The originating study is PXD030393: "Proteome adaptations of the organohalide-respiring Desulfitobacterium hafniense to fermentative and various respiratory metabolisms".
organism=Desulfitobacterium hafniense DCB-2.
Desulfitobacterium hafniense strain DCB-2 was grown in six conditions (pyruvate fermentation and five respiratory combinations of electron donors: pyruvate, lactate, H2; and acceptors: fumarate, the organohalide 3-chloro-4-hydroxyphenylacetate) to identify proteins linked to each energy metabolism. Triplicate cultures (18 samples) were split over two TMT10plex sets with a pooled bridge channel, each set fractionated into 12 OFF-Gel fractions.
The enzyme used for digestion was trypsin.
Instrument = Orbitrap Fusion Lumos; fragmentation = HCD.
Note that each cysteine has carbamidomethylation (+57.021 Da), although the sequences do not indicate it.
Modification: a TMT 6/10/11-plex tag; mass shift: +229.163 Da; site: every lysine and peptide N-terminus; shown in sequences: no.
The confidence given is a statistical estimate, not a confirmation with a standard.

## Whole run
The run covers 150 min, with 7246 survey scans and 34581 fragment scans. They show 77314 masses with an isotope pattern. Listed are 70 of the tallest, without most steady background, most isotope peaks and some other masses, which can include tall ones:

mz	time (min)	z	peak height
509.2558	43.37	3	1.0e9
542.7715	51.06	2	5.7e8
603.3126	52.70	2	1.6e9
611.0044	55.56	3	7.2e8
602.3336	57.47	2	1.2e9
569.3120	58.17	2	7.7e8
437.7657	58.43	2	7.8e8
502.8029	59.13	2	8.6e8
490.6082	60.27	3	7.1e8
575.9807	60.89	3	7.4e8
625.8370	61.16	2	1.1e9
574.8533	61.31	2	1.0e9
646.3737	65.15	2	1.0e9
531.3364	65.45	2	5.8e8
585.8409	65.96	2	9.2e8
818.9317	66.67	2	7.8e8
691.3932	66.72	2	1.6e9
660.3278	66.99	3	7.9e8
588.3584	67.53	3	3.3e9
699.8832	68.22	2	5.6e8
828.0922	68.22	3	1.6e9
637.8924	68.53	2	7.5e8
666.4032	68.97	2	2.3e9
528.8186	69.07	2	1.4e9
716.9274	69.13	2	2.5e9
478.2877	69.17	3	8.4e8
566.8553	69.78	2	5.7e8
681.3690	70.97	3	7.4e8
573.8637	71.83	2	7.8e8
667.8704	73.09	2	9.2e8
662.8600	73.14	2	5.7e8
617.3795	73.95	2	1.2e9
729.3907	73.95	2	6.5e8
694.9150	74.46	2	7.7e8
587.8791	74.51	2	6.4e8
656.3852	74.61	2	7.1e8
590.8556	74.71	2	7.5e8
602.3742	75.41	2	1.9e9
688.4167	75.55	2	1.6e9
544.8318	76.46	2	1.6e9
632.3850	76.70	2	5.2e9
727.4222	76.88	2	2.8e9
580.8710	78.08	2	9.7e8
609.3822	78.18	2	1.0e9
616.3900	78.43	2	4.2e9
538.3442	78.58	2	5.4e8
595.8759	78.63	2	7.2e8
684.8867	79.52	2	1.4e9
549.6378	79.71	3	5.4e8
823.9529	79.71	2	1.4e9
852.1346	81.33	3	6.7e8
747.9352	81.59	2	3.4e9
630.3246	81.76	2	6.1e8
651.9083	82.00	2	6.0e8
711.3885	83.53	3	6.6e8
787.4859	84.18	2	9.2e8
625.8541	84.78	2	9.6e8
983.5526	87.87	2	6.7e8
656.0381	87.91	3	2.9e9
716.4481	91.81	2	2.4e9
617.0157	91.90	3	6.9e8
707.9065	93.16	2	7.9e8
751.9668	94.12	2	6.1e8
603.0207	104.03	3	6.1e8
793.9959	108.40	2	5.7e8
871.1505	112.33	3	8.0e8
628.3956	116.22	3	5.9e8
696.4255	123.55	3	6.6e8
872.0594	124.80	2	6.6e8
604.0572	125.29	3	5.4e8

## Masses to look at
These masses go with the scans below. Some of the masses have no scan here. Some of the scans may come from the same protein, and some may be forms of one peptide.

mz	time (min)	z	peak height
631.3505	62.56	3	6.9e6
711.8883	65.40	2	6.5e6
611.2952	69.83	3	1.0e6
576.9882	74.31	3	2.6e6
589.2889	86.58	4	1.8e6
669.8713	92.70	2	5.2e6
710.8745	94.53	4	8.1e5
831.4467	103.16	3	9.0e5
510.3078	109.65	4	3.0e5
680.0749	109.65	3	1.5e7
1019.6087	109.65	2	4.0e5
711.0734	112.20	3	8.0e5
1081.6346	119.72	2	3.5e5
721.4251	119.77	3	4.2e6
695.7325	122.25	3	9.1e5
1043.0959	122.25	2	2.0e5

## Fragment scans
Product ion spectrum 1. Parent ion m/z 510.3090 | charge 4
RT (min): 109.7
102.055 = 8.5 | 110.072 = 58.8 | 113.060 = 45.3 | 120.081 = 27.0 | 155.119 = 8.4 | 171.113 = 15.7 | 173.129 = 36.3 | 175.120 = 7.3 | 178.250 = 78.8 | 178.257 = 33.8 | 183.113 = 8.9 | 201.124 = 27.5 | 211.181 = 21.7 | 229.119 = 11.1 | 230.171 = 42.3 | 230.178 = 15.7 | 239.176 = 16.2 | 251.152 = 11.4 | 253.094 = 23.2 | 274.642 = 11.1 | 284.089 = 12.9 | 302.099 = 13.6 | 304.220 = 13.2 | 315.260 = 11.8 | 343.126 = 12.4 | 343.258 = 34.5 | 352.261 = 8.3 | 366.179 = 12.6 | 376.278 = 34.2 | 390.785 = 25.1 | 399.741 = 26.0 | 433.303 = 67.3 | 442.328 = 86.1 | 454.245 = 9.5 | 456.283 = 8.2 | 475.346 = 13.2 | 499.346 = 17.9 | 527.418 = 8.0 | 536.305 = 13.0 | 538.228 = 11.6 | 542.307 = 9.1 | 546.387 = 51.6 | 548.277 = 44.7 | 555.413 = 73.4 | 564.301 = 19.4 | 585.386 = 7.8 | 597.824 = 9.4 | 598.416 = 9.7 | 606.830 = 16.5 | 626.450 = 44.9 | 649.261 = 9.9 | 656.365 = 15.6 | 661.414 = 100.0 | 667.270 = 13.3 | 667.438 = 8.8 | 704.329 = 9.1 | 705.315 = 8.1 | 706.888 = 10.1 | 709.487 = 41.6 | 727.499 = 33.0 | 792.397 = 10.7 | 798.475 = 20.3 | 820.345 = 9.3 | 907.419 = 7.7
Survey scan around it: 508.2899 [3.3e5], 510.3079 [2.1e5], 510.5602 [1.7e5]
Matched peaks:
  376.278 y(1)
  433.303 y(2)
  546.387 y(3)
  661.414 y(4)
  798.475 y(5)
  399.741 y(5) 2+
  456.283 y(6) 2+
  542.307 y(8) 2+
  606.830 y(9) 2+
  656.365 y(10) 2+
  706.888 y(11) 2+
  343.258 b(1)
  442.328 b(2)
  555.413 b(3)
  626.450 b(4)
  727.499 b(5)
  597.824 y(9)-H2O 2+
  709.487 b(5)-H2O
  315.260 a(1)
  527.418 a(3)
  171.113 internal-IG
  173.129 internal-TV-CO
  183.113 internal-TV-H2O
  201.124 internal-TV
  229.119 internal-VE
  251.152 internal-LH
  253.094 internal-HD
  284.089 internal-EGD-H2O
  302.099 internal-EGD
  366.179 internal-DLH
  102.055 immonium E
  110.072 immonium H
  230.171 intact tag
Likeliest peptide: IVLATVEGDLHDIGK
Confidence: 99%
Protein: Cobalamin B12-binding domain protein (Dhaf_0720, B8FVZ8)

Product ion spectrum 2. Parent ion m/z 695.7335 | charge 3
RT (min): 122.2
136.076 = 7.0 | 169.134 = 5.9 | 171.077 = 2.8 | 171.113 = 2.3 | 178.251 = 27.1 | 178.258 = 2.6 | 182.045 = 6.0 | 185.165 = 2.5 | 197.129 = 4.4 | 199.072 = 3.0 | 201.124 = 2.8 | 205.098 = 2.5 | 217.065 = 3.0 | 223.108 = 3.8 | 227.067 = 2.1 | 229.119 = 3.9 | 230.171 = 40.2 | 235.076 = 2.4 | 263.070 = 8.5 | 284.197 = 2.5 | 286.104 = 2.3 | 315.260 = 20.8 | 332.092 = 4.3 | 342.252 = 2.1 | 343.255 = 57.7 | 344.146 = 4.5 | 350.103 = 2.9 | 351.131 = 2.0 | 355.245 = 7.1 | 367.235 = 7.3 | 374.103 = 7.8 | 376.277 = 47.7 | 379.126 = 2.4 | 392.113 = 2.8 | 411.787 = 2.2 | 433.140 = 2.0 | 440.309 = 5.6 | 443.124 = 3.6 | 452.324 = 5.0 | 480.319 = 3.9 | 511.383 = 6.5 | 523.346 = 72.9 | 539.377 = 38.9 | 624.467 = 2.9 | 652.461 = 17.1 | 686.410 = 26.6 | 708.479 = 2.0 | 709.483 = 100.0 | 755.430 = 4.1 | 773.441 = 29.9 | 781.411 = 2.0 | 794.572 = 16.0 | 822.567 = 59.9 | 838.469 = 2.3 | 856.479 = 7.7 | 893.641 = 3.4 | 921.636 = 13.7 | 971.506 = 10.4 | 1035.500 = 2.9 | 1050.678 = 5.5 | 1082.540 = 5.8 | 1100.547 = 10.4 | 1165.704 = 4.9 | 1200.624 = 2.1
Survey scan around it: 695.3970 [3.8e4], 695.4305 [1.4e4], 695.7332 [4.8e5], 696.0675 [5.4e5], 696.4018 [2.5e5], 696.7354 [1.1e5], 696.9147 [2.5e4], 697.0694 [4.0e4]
Matched peaks:
  376.277 y(1)
  523.346 y(2)
  686.410 y(3)
  773.441 y(4)
  1035.500 y(6)
  343.255 b(1)
  440.309 b(2)
  539.377 b(3)
  652.461 b(4)
  709.483 b(5)
  822.567 b(6)
  921.636 b(7)
  1050.678 b(8)
  1165.704 b(9)
  755.430 y(4)-H2O
  856.479 y(5)-CH4SO
  971.506 y(6)-CH4SO
  1100.547 y(7)-CH4SO
  315.260 a(1)
  511.383 a(3)
  624.467 a(4)
  794.572 a(6)
  893.641 a(7)
  169.134 internal-PV-CO
  171.113 internal-LG
  197.129 internal-PV
  201.124 internal-VE-CO
  217.065 internal-M(ox)S-H2O
  229.119 internal-VE
  235.076 internal-M(ox)S
  263.070 internal-N(deam)M(ox)
  284.197 internal-LGL
  332.092 internal-N(deam)M(ox)S-H2O
  344.146 internal-VEN(deam)
  350.103 internal-N(deam)M(ox)S
  367.235 internal-PVLG
  374.103 internal-EN(deam)M(ox)-H2O
  392.113 internal-EN(deam)M(ox)
  480.319 internal-PVLGL
  136.076 immonium Y
  230.171 intact tag
Likeliest peptide: IPVLGLVEN(deam)M(ox)SYFK
Confidence: 99%
Protein: Iron-sulfur cluster carrier protein (Dhaf_1985, B8FRB0)

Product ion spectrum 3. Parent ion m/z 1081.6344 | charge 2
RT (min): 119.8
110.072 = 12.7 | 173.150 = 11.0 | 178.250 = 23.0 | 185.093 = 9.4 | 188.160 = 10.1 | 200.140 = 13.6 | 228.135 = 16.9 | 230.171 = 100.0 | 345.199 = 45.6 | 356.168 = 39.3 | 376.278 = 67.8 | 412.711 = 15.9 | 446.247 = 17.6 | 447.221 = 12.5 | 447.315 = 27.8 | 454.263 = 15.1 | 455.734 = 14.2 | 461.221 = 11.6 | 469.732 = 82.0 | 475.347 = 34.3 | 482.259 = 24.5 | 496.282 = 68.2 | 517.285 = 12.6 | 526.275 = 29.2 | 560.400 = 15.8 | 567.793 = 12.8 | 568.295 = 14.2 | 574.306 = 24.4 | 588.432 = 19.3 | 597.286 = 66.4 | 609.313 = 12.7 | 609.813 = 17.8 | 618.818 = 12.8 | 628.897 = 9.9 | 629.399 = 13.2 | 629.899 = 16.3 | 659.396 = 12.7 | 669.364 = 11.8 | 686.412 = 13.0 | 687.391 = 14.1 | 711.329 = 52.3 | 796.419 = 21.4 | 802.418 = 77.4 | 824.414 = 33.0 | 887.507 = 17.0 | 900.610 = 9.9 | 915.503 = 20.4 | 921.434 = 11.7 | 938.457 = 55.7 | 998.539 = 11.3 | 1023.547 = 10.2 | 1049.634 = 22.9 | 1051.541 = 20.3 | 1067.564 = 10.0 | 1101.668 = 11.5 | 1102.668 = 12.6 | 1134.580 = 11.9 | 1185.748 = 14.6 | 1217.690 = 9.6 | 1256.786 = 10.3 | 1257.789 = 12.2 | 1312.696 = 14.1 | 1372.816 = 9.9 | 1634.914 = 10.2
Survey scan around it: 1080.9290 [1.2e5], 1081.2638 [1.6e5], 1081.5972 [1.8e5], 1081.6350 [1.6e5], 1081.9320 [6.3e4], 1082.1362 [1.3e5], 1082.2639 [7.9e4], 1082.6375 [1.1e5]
Matched peaks:
  376.278 y(1)
  447.315 y(2)
  560.400 y(3)
  900.610 y(6)
  446.247 b(2)
  517.285 b(3)
  574.306 b(4)
  687.391 b(5)
  802.418 b(6)
  915.503 b(7)
  998.539 b(8)-CH4SO
  1312.696 b(11)-CH4SO
  659.396 a(5)
  887.507 a(7)
  1049.634 prec-CH4SO 2+
  230.171 intact tag
Likeliest peptide: SEAGIDIM(ox)SINLLLAK
Confidence: 99%
Protein: Iron-sulfur cluster carrier protein (Dhaf_1985, B8FRB0)

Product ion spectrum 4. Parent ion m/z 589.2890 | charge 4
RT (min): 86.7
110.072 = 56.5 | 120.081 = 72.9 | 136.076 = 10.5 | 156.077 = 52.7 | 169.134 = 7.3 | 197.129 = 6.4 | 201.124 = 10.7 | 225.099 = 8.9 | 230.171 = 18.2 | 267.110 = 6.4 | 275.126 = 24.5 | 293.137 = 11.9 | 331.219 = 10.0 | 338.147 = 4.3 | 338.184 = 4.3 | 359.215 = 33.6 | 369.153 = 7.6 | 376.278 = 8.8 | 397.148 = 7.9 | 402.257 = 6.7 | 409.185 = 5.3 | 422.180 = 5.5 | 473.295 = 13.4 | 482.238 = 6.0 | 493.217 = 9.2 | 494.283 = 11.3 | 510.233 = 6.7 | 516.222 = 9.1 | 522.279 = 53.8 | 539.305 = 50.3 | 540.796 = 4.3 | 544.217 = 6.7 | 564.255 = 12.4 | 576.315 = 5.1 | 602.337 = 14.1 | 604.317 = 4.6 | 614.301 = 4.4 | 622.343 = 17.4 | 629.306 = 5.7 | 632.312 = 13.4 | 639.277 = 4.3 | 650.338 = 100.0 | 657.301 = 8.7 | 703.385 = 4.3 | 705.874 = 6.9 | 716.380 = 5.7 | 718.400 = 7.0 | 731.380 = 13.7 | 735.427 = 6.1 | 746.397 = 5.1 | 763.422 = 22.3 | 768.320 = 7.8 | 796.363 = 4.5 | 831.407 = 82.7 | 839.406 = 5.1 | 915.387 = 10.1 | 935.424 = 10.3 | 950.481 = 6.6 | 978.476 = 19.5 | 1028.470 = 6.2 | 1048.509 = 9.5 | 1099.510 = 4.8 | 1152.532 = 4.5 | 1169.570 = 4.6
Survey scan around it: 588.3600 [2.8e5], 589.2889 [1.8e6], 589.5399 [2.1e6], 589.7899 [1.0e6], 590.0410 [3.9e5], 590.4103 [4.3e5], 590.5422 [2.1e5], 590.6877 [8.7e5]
Matched peaks:
  156.077 y(1)
  293.137 y(2)
  422.180 y(3)
  493.217 y(4)
  564.255 y(5)
  935.424 y(8)
  1048.509 y(9)
  796.363 y(14) 2+
  359.215 b(1)
  522.279 b(2)
  650.338 b(3)
  763.422 b(4)
  1169.570 b(8)
  839.406 b(12) 2+
  275.126 y(2)-H2O
  746.397 b(4)-NH3
  950.481 b(6)-NH3
  331.219 a(1)
  494.283 a(2)
  622.343 a(3)
  735.427 a(4)
  225.099 internal-SH
  267.110 internal-EH
  338.147 internal-AEH
  338.184 internal-SHL
  397.148 internal-GDSH
  409.185 internal-AAEH
  110.072 immonium H
  120.081 immonium F
  136.076 immonium Y
  230.171 intact tag
Likeliest peptide: EYQIFGDSHLEEIAAEHH
Confidence: 99%
Protein: Iron-sulfur cluster carrier protein (Dhaf_1985, B8FRB0)

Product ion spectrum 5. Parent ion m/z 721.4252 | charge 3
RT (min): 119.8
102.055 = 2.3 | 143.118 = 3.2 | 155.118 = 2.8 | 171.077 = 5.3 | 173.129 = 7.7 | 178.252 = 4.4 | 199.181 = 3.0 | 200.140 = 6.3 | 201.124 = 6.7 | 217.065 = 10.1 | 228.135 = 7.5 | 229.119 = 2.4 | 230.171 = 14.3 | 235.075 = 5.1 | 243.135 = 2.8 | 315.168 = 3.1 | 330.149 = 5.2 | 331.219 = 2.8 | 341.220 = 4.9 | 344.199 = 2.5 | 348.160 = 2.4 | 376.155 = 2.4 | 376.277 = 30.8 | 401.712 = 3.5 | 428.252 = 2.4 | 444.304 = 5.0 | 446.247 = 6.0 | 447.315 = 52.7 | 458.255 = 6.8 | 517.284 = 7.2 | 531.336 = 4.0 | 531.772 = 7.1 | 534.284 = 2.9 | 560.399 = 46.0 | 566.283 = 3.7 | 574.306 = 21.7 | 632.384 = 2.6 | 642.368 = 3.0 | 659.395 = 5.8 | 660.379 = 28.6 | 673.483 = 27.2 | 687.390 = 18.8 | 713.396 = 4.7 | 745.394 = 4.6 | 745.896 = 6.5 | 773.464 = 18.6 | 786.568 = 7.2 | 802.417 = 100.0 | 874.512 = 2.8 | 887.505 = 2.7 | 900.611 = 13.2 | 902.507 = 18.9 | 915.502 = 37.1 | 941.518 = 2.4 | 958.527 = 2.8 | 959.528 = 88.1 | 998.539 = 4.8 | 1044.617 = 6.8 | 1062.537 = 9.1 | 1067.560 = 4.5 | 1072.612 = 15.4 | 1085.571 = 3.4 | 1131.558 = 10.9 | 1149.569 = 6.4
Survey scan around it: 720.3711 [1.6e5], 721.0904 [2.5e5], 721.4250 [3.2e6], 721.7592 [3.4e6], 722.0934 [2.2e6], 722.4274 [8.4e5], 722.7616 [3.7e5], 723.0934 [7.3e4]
Same neutral mass as scan 3, at another charge and at about the same time. The peaks in common include that scan's b(4), b(5), b(6), b(7), y(1), y(2), y(3) and y(6).
Matched peaks:
  376.277 y(1)
  447.315 y(2)
  560.399 y(3)
  673.483 y(4)
  786.568 y(5)
  900.611 y(6)
  446.247 b(2)
  517.284 b(3)
  574.306 b(4)
  687.390 b(5)
  802.417 b(6)
  915.502 b(7)
  1062.537 b(8)
  1149.569 b(9)
  998.539 b(8)-CH4SO
  1085.571 b(9)-CH4SO
  1131.558 b(9)-H2O
  659.395 a(5)
  887.505 a(7)
  173.129 internal-SI-CO
  200.140 internal-IN-CO
  201.124 internal-SI
  217.065 internal-M(ox)S-H2O
  228.135 internal-IN
  229.119 internal-ID
  235.075 internal-M(ox)S
  315.168 internal-SIN
  330.149 internal-IM(ox)S-H2O
  341.220 internal-INL
  348.160 internal-IM(ox)S
  376.155 internal-DIM(ox)
  428.252 internal-SINL
  102.055 immonium E
  230.171 intact tag
Likeliest peptide: SEAGIDIM(ox)SINLLLAK
Confidence: 99%
Protein: Iron-sulfur cluster carrier protein (Dhaf_1985, B8FRB0)

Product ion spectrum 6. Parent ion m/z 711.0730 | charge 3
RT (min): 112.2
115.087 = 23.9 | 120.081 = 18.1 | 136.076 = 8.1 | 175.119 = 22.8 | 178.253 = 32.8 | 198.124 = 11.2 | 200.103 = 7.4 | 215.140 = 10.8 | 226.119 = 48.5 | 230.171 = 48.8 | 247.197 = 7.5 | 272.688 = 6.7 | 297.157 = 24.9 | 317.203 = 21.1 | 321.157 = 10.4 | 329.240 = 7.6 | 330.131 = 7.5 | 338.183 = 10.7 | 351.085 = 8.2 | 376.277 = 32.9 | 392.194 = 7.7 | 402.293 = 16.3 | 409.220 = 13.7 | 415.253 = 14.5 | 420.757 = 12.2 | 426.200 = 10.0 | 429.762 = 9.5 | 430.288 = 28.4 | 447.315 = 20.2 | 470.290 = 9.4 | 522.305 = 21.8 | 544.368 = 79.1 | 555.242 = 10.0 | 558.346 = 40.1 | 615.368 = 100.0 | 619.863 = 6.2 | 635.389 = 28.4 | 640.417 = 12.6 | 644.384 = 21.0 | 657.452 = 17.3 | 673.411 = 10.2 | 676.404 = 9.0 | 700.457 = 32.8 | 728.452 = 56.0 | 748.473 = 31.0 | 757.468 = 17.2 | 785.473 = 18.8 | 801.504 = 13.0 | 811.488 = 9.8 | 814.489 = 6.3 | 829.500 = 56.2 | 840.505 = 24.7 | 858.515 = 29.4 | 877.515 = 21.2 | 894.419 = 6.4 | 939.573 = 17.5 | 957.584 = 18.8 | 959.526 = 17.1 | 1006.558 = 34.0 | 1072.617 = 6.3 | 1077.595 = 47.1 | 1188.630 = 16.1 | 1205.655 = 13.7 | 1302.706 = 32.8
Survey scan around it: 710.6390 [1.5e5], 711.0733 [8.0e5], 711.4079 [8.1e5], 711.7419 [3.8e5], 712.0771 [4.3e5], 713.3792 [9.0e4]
Matched peaks:
  175.119 y(1)
  338.183 y(2)
  409.220 y(3)
  522.305 y(4)
  635.389 y(5)
  748.473 y(6)
  877.515 y(7)
  1006.558 y(8)
  1077.595 y(9)
  1205.655 y(10)
  1302.706 y(11)
  317.203 b(1)
  430.288 b(2)
  558.346 b(3)
  615.368 b(4)
  728.452 b(5)
  829.500 b(6)
  321.157 y(2)-NH3
  392.194 y(3)-NH3
  1188.630 y(10)-NH3
  811.488 b(6)-H2O
  402.293 a(2)
  700.457 a(5)
  801.504 a(6)
  198.124 internal-PQ-CO
  200.103 internal-QA
  215.140 internal-LT
  226.119 internal-PQ
  297.157 internal-PQA
  330.131 internal-AEE
  426.200 internal-PQAE
  555.242 internal-PQAEE
  136.076 immonium Y
  230.171 intact tag
Likeliest peptide: SIQGLTPQAEEILLAYR
Confidence: 99%
Protein: Sigma54 specific transcriptional regulator, Fis family (Dhaf_3047, B8G009)

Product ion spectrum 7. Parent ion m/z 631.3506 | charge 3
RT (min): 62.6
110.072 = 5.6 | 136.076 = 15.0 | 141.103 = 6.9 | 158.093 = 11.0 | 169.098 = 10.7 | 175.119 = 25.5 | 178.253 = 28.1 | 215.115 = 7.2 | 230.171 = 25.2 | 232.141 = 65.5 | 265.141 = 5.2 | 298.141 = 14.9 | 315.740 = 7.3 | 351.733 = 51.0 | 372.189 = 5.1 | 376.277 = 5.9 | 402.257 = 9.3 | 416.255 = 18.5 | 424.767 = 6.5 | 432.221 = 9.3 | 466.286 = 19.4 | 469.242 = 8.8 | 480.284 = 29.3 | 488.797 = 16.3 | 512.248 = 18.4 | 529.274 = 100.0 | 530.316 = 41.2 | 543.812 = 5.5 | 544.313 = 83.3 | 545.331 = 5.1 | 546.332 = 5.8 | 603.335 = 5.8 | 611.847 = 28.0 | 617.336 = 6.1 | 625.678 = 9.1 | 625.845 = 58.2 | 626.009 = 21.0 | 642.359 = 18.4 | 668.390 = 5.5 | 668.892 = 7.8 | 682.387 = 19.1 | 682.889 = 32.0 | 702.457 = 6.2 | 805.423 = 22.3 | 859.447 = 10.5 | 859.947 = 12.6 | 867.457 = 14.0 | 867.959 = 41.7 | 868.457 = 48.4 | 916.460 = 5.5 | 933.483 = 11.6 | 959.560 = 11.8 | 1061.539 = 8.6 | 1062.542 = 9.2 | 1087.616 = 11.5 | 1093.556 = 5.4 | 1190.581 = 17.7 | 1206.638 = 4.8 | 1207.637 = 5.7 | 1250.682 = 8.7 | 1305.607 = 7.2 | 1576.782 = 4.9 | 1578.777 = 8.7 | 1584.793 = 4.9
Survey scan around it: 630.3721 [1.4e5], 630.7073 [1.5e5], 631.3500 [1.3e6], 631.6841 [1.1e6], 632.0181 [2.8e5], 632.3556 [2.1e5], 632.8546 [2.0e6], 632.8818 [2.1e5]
Matched peaks:
  175.119 y(1)
  232.141 y(2)
  432.221 y(4)
  529.274 y(5)
  265.141 y(5) 2+
  642.359 y(6)
  805.423 y(7)
  933.483 y(8)
  1061.539 y(9)
  1190.581 y(10)
  1305.607 y(11)
  702.457 b(2)
  351.733 b(2) 2+
  416.255 b(3) 2+
  959.560 b(4)
  480.284 b(4) 2+
  1087.616 b(5)
  544.313 b(5) 2+
  1250.682 b(6)
  625.845 b(6) 2+
  682.387 b(7) 2+
  158.093 y(1)-NH3
  215.115 y(2)-NH3
  512.248 y(5)-NH3
  916.460 y(8)-NH3
  617.336 b(6)-NH3 2+
  625.678 prec-NH3 3+
  141.103 internal-PA-CO
  169.098 internal-PA
  298.141 internal-PAE
  136.076 immonium Y
  230.171 intact tag
  1062.542 y(9) iso1
Likeliest peptide: KDEQQYIPAEGR
Confidence: 99%
Protein: Transcriptional regulator, XRE family (Dhaf_1034, B8FZM0)

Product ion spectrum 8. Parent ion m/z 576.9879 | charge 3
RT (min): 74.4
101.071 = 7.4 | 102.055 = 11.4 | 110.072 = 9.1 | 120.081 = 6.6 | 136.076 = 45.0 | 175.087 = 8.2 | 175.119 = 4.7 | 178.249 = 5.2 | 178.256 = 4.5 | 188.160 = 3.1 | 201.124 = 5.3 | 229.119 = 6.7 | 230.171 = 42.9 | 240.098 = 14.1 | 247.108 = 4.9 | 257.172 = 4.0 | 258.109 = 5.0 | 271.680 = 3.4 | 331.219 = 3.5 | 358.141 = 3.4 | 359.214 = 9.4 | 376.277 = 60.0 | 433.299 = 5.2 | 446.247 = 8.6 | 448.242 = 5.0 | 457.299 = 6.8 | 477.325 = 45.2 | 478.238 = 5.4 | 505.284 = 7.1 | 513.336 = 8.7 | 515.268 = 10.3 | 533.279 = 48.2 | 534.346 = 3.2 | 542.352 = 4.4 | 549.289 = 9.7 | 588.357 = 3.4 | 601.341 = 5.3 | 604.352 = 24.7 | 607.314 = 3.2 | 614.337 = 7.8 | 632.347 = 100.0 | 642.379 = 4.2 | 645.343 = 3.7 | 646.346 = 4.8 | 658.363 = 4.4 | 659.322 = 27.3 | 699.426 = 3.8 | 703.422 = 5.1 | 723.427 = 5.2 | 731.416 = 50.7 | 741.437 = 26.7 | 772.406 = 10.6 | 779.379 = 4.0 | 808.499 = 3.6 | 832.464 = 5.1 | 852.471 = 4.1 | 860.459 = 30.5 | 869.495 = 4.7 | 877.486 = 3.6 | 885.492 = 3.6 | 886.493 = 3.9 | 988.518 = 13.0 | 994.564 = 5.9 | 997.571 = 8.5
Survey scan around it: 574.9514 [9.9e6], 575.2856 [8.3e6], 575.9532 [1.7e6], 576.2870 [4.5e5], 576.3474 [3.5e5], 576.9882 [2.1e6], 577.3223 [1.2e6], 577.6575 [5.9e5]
Matched peaks:
  376.277 y(1)
  477.325 y(2)
  741.437 y(4)
  869.495 y(5)
  359.214 b(1)
  446.247 b(2)
  533.279 b(3)
  632.347 b(4)
  731.416 b(5)
  860.459 b(6)
  988.518 b(7)
  723.427 y(4)-H2O
  852.471 y(5)-NH3
  515.268 b(3)-H2O
  614.337 b(4)-H2O
  331.219 a(1)
  505.284 a(3)
  604.352 a(4)
  703.422 a(5)
  832.464 a(6)
  201.124 internal-VE-CO
  229.119 internal-VE
  240.098 internal-EQ-H2O
  258.109 internal-EQ
  101.071 immonium Q
  102.055 immonium E
  136.076 immonium Y
  230.171 intact tag
Likeliest peptide: ESSVVEQYTTK
Confidence: 99%
Protein: Putative restriction endonuclease domain-containing protein (Dhaf_4198, B8FTW3)

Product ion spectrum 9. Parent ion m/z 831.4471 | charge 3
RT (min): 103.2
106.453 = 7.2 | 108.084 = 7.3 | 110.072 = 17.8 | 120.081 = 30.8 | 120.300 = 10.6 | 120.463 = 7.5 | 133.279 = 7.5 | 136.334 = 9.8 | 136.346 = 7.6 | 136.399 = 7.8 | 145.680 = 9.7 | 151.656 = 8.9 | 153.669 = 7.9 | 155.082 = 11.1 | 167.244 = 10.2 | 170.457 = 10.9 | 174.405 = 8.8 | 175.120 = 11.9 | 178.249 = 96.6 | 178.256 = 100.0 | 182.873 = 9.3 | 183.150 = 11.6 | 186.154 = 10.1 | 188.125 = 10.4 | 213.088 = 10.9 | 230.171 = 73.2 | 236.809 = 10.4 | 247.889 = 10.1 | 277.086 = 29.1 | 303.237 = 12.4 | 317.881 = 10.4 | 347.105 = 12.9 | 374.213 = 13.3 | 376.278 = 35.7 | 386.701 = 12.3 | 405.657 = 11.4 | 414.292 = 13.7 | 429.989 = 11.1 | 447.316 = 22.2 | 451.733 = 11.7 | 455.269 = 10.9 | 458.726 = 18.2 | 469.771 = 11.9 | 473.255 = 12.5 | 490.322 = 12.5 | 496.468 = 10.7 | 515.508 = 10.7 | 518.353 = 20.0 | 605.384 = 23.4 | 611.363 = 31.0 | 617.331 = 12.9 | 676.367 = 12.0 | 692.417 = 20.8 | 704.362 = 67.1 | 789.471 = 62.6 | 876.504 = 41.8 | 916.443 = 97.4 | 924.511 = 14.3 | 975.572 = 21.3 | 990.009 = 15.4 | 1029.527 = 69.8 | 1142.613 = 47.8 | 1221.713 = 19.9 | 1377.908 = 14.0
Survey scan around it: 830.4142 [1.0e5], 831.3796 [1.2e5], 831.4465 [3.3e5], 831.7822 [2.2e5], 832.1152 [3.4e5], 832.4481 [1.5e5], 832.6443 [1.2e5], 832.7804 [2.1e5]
Matched peaks:
  376.278 y(1)
  447.316 y(2)
  518.353 y(3)
  605.384 y(4)
  692.417 y(5)
  789.471 y(6)
  876.504 y(7)
  975.572 y(8)
  617.331 b(4)
  704.362 b(5)
  916.443 b(7)
  1029.527 b(8)
  1142.613 b(9)
  676.367 a(5)
  374.213 internal-LIM(ox)
  230.171 intact tag
Likeliest peptide: GCLGSPDLIM(ox)EVVSPSSAAK
Confidence: 99%
Protein: Putative restriction endonuclease domain-containing protein (Dhaf_4198, B8FTW3)

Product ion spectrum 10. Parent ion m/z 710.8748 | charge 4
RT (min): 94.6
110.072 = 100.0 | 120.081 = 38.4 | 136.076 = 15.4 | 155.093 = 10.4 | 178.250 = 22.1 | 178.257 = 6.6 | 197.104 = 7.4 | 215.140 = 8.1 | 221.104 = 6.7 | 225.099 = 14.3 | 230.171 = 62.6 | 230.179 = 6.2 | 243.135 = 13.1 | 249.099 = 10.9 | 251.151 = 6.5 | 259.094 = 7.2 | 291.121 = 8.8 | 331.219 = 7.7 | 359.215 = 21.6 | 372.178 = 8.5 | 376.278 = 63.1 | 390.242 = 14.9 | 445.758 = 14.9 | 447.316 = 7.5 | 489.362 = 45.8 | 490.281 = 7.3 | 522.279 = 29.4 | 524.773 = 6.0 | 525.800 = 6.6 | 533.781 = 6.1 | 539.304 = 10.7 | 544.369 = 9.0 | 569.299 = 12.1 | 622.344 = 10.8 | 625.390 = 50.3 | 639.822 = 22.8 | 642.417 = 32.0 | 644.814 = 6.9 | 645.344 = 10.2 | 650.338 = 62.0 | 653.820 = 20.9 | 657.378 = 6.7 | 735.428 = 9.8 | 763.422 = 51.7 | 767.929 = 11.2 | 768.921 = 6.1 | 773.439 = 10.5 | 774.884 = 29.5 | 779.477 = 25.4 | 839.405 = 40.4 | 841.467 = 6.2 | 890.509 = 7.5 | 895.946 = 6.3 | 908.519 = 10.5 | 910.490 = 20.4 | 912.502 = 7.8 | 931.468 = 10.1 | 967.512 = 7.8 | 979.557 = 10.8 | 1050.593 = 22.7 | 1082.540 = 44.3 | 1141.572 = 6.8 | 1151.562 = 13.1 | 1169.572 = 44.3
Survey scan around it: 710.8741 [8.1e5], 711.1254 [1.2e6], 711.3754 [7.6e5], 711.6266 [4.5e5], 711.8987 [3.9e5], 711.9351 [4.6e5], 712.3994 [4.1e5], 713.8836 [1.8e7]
Against scan 4, this peptide measures about 486.34 Da heavier. The peaks in common include that scan's b(1), b(2), b(3), b(4), b(8) and b(12) 2+. Moved by the same mass: scan 4's y(1) to 642.417 (y(3) here), y(2) to 779.477 (y(4) here), y(3) to 908.519 (y(5) here), y(4) to 979.557 (y(6) here), y(5) to 1050.593 (y(7) here).
Matched peaks:
  376.278 y(1)
  489.362 y(2)
  642.417 y(3)
  779.477 y(4)
  390.242 y(4) 2+
  908.519 y(5)
  979.557 y(6)
  490.281 y(6) 2+
  1050.593 y(7)
  525.800 y(7) 2+
  767.929 y(11) 2+
  359.215 b(1)
  522.279 b(2)
  650.338 b(3)
  763.422 b(4)
  910.490 b(5)
  967.512 b(6)
  1082.540 b(7)
  1169.572 b(8)
  653.820 b(9) 2+
  774.884 b(11) 2+
  839.405 b(12) 2+
  895.946 b(13) 2+
  931.468 b(14) 2+
  625.390 y(3)-NH3
  890.509 y(5)-H2O
  445.758 y(5)-H2O 2+
  1151.562 b(8)-H2O
  644.814 b(9)-H2O 2+
  331.219 a(1)
  622.344 a(3)
  735.428 a(4)
  1141.572 a(8)
  197.104 internal-SH-CO
  215.140 internal-LE-CO
  225.099 internal-SH
  243.135 internal-LE
  251.151 internal-HL
  259.094 internal-EE
  291.121 internal-HH(ox)
  372.178 internal-LEE
  110.072 immonium H
  120.081 immonium F
  136.076 immonium Y
  230.171 intact tag
Likeliest peptide: EYQIFGDSHLEEIAAEHH(ox)LK
Confidence: 90%
Protein: Iron-sulfur cluster carrier protein (Dhaf_1985, B8FRB0)

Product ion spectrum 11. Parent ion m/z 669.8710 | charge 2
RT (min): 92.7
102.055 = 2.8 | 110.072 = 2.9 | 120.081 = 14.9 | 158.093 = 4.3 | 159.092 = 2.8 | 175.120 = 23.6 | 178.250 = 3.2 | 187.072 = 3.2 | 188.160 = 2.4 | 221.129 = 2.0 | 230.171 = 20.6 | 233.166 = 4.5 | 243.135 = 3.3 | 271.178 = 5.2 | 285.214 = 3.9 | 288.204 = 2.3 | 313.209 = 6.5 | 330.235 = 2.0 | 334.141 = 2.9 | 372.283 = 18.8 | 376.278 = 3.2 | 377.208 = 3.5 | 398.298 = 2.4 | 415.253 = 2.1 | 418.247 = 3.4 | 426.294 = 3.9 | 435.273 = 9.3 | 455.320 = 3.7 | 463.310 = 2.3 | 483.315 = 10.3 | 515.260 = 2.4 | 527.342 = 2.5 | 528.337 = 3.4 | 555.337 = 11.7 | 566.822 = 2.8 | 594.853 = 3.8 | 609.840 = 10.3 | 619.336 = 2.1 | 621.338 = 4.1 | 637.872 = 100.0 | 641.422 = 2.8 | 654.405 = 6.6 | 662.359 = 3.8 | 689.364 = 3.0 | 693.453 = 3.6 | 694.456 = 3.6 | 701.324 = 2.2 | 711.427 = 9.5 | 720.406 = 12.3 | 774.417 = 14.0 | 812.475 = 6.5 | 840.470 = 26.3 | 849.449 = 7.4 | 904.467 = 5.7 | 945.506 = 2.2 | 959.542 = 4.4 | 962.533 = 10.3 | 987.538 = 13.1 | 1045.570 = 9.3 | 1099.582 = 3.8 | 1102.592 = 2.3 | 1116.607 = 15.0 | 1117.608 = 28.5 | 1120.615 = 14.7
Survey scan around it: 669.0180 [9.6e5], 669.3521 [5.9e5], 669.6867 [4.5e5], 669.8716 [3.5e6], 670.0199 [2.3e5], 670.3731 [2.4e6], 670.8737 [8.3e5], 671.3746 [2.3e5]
Matched peaks:
  175.120 y(1)
  288.204 y(2)
  435.273 y(3)
  621.338 y(5)
  720.406 y(6)
  849.449 y(7)
  962.533 y(8)
  377.208 b(1)
  619.336 b(3)
  904.467 b(6)
  158.093 y(1)-NH3
  271.178 y(2)-NH3
  418.247 y(3)-NH3
  945.506 y(8)-NH3
  426.294 b(2)-CH4SO
  555.337 b(3)-CH4SO
  654.405 b(4)-CH4SO
  711.427 b(5)-CH4SO
  840.470 b(6)-CH4SO
  987.538 b(7)-CH4SO
  637.872 prec-CH4SO 2+
  334.141 internal-GEF
  102.055 immonium E
  120.081 immonium F
  230.171 intact tag
Likeliest peptide: M(ox)IEVGEFIR
Confidence: 99%
Protein: Transcriptional regulator, XRE family (Dhaf_1034, B8FZM0)

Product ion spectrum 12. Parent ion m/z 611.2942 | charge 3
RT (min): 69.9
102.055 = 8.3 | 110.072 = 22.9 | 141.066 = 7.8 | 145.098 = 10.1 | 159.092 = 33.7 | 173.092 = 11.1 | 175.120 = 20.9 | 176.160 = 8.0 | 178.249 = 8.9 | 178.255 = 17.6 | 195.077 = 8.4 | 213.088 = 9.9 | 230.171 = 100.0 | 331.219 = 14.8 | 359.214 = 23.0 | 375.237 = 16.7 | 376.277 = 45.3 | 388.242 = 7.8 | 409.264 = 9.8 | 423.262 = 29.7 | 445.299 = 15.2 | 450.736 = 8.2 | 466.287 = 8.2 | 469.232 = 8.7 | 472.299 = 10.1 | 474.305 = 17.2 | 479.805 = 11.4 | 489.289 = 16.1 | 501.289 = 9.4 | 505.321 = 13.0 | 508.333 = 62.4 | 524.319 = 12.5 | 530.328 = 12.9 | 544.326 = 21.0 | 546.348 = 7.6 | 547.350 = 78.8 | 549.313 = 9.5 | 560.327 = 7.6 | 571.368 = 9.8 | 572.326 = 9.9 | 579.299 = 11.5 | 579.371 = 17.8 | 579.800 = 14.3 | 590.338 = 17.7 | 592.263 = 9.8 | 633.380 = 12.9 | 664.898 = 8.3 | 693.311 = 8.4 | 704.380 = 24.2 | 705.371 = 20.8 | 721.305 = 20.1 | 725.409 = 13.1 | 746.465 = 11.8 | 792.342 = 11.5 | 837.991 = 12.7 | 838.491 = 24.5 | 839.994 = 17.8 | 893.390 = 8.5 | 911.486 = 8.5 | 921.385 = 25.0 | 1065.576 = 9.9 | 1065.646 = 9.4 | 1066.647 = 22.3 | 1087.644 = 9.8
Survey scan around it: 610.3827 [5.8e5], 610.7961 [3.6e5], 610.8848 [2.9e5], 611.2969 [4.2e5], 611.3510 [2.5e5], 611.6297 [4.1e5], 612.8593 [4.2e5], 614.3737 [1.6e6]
Matched peaks:
  175.120 y(1)
  375.237 y(3)
  474.305 y(4)
  725.409 y(6)
  911.486 y(7)
  592.263 b(3)
  721.305 b(4)
  792.342 b(5)
  921.385 b(6)
  693.311 a(4)
  893.390 a(6)
  102.055 immonium E
  110.072 immonium H
  159.092 immonium W
  230.171 intact tag
Likeliest peptide: DCSEAEWNHVSLR
Confidence: 99%
Protein: Serine/threonine protein kinase (Dhaf_2036, B8FRF8)

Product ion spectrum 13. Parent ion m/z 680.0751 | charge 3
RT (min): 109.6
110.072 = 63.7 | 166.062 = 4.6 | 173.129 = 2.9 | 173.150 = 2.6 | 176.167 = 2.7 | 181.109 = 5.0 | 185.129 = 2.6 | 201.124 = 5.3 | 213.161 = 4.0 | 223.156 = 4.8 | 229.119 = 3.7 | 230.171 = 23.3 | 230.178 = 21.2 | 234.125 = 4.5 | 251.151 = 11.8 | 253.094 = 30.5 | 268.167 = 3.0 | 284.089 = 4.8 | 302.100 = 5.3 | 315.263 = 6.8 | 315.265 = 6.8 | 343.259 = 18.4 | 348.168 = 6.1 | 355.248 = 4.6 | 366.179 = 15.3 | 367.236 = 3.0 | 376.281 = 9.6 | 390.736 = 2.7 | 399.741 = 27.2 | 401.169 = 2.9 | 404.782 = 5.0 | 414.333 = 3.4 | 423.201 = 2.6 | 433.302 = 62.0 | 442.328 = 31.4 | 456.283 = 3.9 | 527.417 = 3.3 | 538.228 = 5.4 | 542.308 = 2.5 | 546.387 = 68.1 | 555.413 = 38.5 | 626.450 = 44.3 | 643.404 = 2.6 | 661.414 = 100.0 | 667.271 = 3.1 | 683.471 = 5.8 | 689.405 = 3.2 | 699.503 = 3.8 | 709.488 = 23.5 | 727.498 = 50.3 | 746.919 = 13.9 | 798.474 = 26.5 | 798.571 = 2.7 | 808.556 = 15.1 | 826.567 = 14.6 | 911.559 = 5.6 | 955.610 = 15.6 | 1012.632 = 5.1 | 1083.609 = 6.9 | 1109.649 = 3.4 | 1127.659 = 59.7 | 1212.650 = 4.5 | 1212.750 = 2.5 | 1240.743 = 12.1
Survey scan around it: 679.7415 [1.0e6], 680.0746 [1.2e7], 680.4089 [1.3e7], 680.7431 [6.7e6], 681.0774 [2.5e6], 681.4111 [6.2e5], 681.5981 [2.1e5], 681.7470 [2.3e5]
The same neutral mass as scan 1, at another charge and at about the same time. The peaks in common include that scan's y(1), y(2), y(3), y(4), y(5), y(5) 2+, y(6) 2+ and y(8) 2+.
Matched peaks:
  376.281 y(1)
  433.302 y(2)
  546.387 y(3)
  661.414 y(4)
  798.474 y(5)
  399.741 y(5) 2+
  911.559 y(6)
  456.283 y(6) 2+
  1083.609 y(8)
  542.308 y(8) 2+
  1212.650 y(9)
  343.259 b(1)
  442.328 b(2)
  555.413 b(3)
  626.450 b(4)
  727.498 b(5)
  826.567 b(6)
  955.610 b(7)
  1012.632 b(8)
  1127.659 b(9)
  1240.743 b(10)
  689.405 b(11) 2+
  746.919 b(12) 2+
  643.404 y(4)-H2O
  390.736 y(5)-H2O 2+
  709.488 b(5)-H2O
  808.556 b(6)-H2O
  1109.649 b(9)-H2O
  315.263 a(1)
  414.333 a(2)
  527.417 a(3)
  699.503 a(5)
  798.571 a(6)
  1212.750 a(10)
  173.129 internal-TV-CO
  185.129 internal-LA
  201.124 internal-TV
  213.161 internal-VL
  223.156 internal-LH-CO
  229.119 internal-VE
  251.151 internal-LH
  253.094 internal-HD
  284.089 internal-EGD-H2O
  302.100 internal-EGD
  366.179 internal-DLH
  401.169 internal-VEGD
  423.201 internal-GDLH
  110.072 immonium H
  230.171 intact tag
Likeliest peptide: IVLATVEGDLHDIGK
Confidence: 99%
Protein: Cobalamin B12-binding domain protein (Dhaf_0720, B8FVZ8)

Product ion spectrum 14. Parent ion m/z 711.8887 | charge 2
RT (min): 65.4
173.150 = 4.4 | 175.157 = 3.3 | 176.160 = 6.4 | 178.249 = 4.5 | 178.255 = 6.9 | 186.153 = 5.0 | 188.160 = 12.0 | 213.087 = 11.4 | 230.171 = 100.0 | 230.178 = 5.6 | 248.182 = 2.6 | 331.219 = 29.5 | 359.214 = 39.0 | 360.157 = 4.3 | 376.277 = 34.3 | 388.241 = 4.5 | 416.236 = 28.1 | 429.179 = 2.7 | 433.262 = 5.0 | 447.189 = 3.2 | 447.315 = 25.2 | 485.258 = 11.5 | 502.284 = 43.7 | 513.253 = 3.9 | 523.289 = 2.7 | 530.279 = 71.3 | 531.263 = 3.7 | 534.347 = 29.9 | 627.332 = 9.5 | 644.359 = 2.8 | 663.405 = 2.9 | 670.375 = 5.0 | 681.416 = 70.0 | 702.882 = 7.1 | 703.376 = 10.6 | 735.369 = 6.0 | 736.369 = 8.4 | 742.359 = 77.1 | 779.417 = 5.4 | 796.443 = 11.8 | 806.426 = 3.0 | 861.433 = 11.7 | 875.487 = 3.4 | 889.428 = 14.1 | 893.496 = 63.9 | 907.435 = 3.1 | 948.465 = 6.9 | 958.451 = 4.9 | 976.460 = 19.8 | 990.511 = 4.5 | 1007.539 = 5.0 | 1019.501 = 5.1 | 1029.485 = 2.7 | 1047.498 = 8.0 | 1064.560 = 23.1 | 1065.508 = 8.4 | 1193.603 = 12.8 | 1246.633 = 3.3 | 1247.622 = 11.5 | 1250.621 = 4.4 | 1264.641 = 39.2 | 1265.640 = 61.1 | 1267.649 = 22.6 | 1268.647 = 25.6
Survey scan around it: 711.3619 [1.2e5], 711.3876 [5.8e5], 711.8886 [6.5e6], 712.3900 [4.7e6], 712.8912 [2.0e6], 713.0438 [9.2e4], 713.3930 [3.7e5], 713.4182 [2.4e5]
Matched peaks:
  376.277 y(1)
  447.315 y(2)
  534.347 y(3)
  681.416 y(4)
  796.443 y(5)
  893.496 y(6)
  1007.539 y(7)
  1064.560 y(8)
  359.214 b(1)
  416.236 b(2)
  530.279 b(3)
  627.332 b(4)
  742.359 b(5)
  889.428 b(6)
  976.460 b(7)
  1047.498 b(8)
  663.405 y(4)-H2O
  779.417 y(5)-NH3
  875.487 y(6)-H2O
  990.511 y(7)-NH3
  513.253 b(3)-NH3
  958.451 b(7)-H2O
  1029.485 b(8)-H2O
  331.219 a(1)
  388.241 a(2)
  502.284 a(3)
  861.433 a(6)
  948.465 a(7)
  1019.501 a(8)
  702.882 prec-H2O 2+
  703.376 prec-NH3 2+
  213.087 internal-PD
  360.157 internal-PDF
  447.189 internal-PDFS
  230.171 intact tag
Likeliest peptide: EGNPDFSAK
Confidence: 99%
Protein: Iron-sulfur cluster carrier protein (Dhaf_1985, B8FRB0)

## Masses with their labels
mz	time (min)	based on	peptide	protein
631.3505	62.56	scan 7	KDEQQYIPAEGR	Transcriptional regulator, XRE family (B8FZM0)
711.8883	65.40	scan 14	EGNPDFSAK	Iron-sulfur cluster carrier protein (B8FRB0)
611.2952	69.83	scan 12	DCSEAEWNHVSLR	Serine/threonine protein kinase (B8FRF8)
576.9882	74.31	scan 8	ESSVVEQYTTK	Putative restriction endonuclease domain-containing protein (B8FTW3)
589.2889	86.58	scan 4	EYQIFGDSHLEEIAAEHH	Iron-sulfur cluster carrier protein (B8FRB0)
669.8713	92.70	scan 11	M(ox)IEVGEFIR	Transcriptional regulator, XRE family (B8FZM0)
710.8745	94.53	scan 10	EYQIFGDSHLEEIAAEHH(ox)LK	Iron-sulfur cluster carrier protein (B8FRB0)
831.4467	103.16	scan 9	GCLGSPDLIM(ox)EVVSPSSAAK	Putative restriction endonuclease domain-containing protein (B8FTW3)
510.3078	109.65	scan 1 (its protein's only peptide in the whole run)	IVLATVEGDLHDIGK	Cobalamin B12-binding domain protein (B8FVZ8) (rests on one peptide)
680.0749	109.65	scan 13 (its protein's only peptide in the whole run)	IVLATVEGDLHDIGK	Cobalamin B12-binding domain protein (B8FVZ8) (rests on one peptide)
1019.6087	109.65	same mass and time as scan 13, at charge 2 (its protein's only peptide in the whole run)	IVLATVEGDLHDIGK	Cobalamin B12-binding domain protein (B8FVZ8) (rests on one peptide)
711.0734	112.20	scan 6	SIQGLTPQAEEILLAYR	Sigma54 specific transcriptional regulator, Fis family (B8G009)
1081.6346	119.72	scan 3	SEAGIDIM(ox)SINLLLAK	Iron-sulfur cluster carrier protein (B8FRB0)
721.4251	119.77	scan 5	SEAGIDIM(ox)SINLLLAK	Iron-sulfur cluster carrier protein (B8FRB0)
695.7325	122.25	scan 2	IPVLGLVEN(deam)M(ox)SYFK	Iron-sulfur cluster carrier protein (B8FRB0)
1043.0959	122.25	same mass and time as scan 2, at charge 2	IPVLGLVEN(deam)M(ox)SYFK	Iron-sulfur cluster carrier protein (B8FRB0)

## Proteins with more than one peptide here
- Scans 2, 3, 4, 5, 10 and 14: 5 peptides of Iron-sulfur cluster carrier protein (Dhaf_1985, B8FRB0). These scans cover residues 21-29, 103-118, 199-212 and 219-238 of its 282 residues.
- Scans 7 and 11: 2 peptides of Transcriptional regulator, XRE family (Dhaf_1034, B8FZM0). These scans cover residues 1-9 and 77-88 of its 181 residues.
- Scans 8 and 9: 2 peptides of Putative restriction endonuclease domain-containing protein (Dhaf_4198, B8FTW3). These scans cover residues 7-17 and 112-131 of its 207 residues.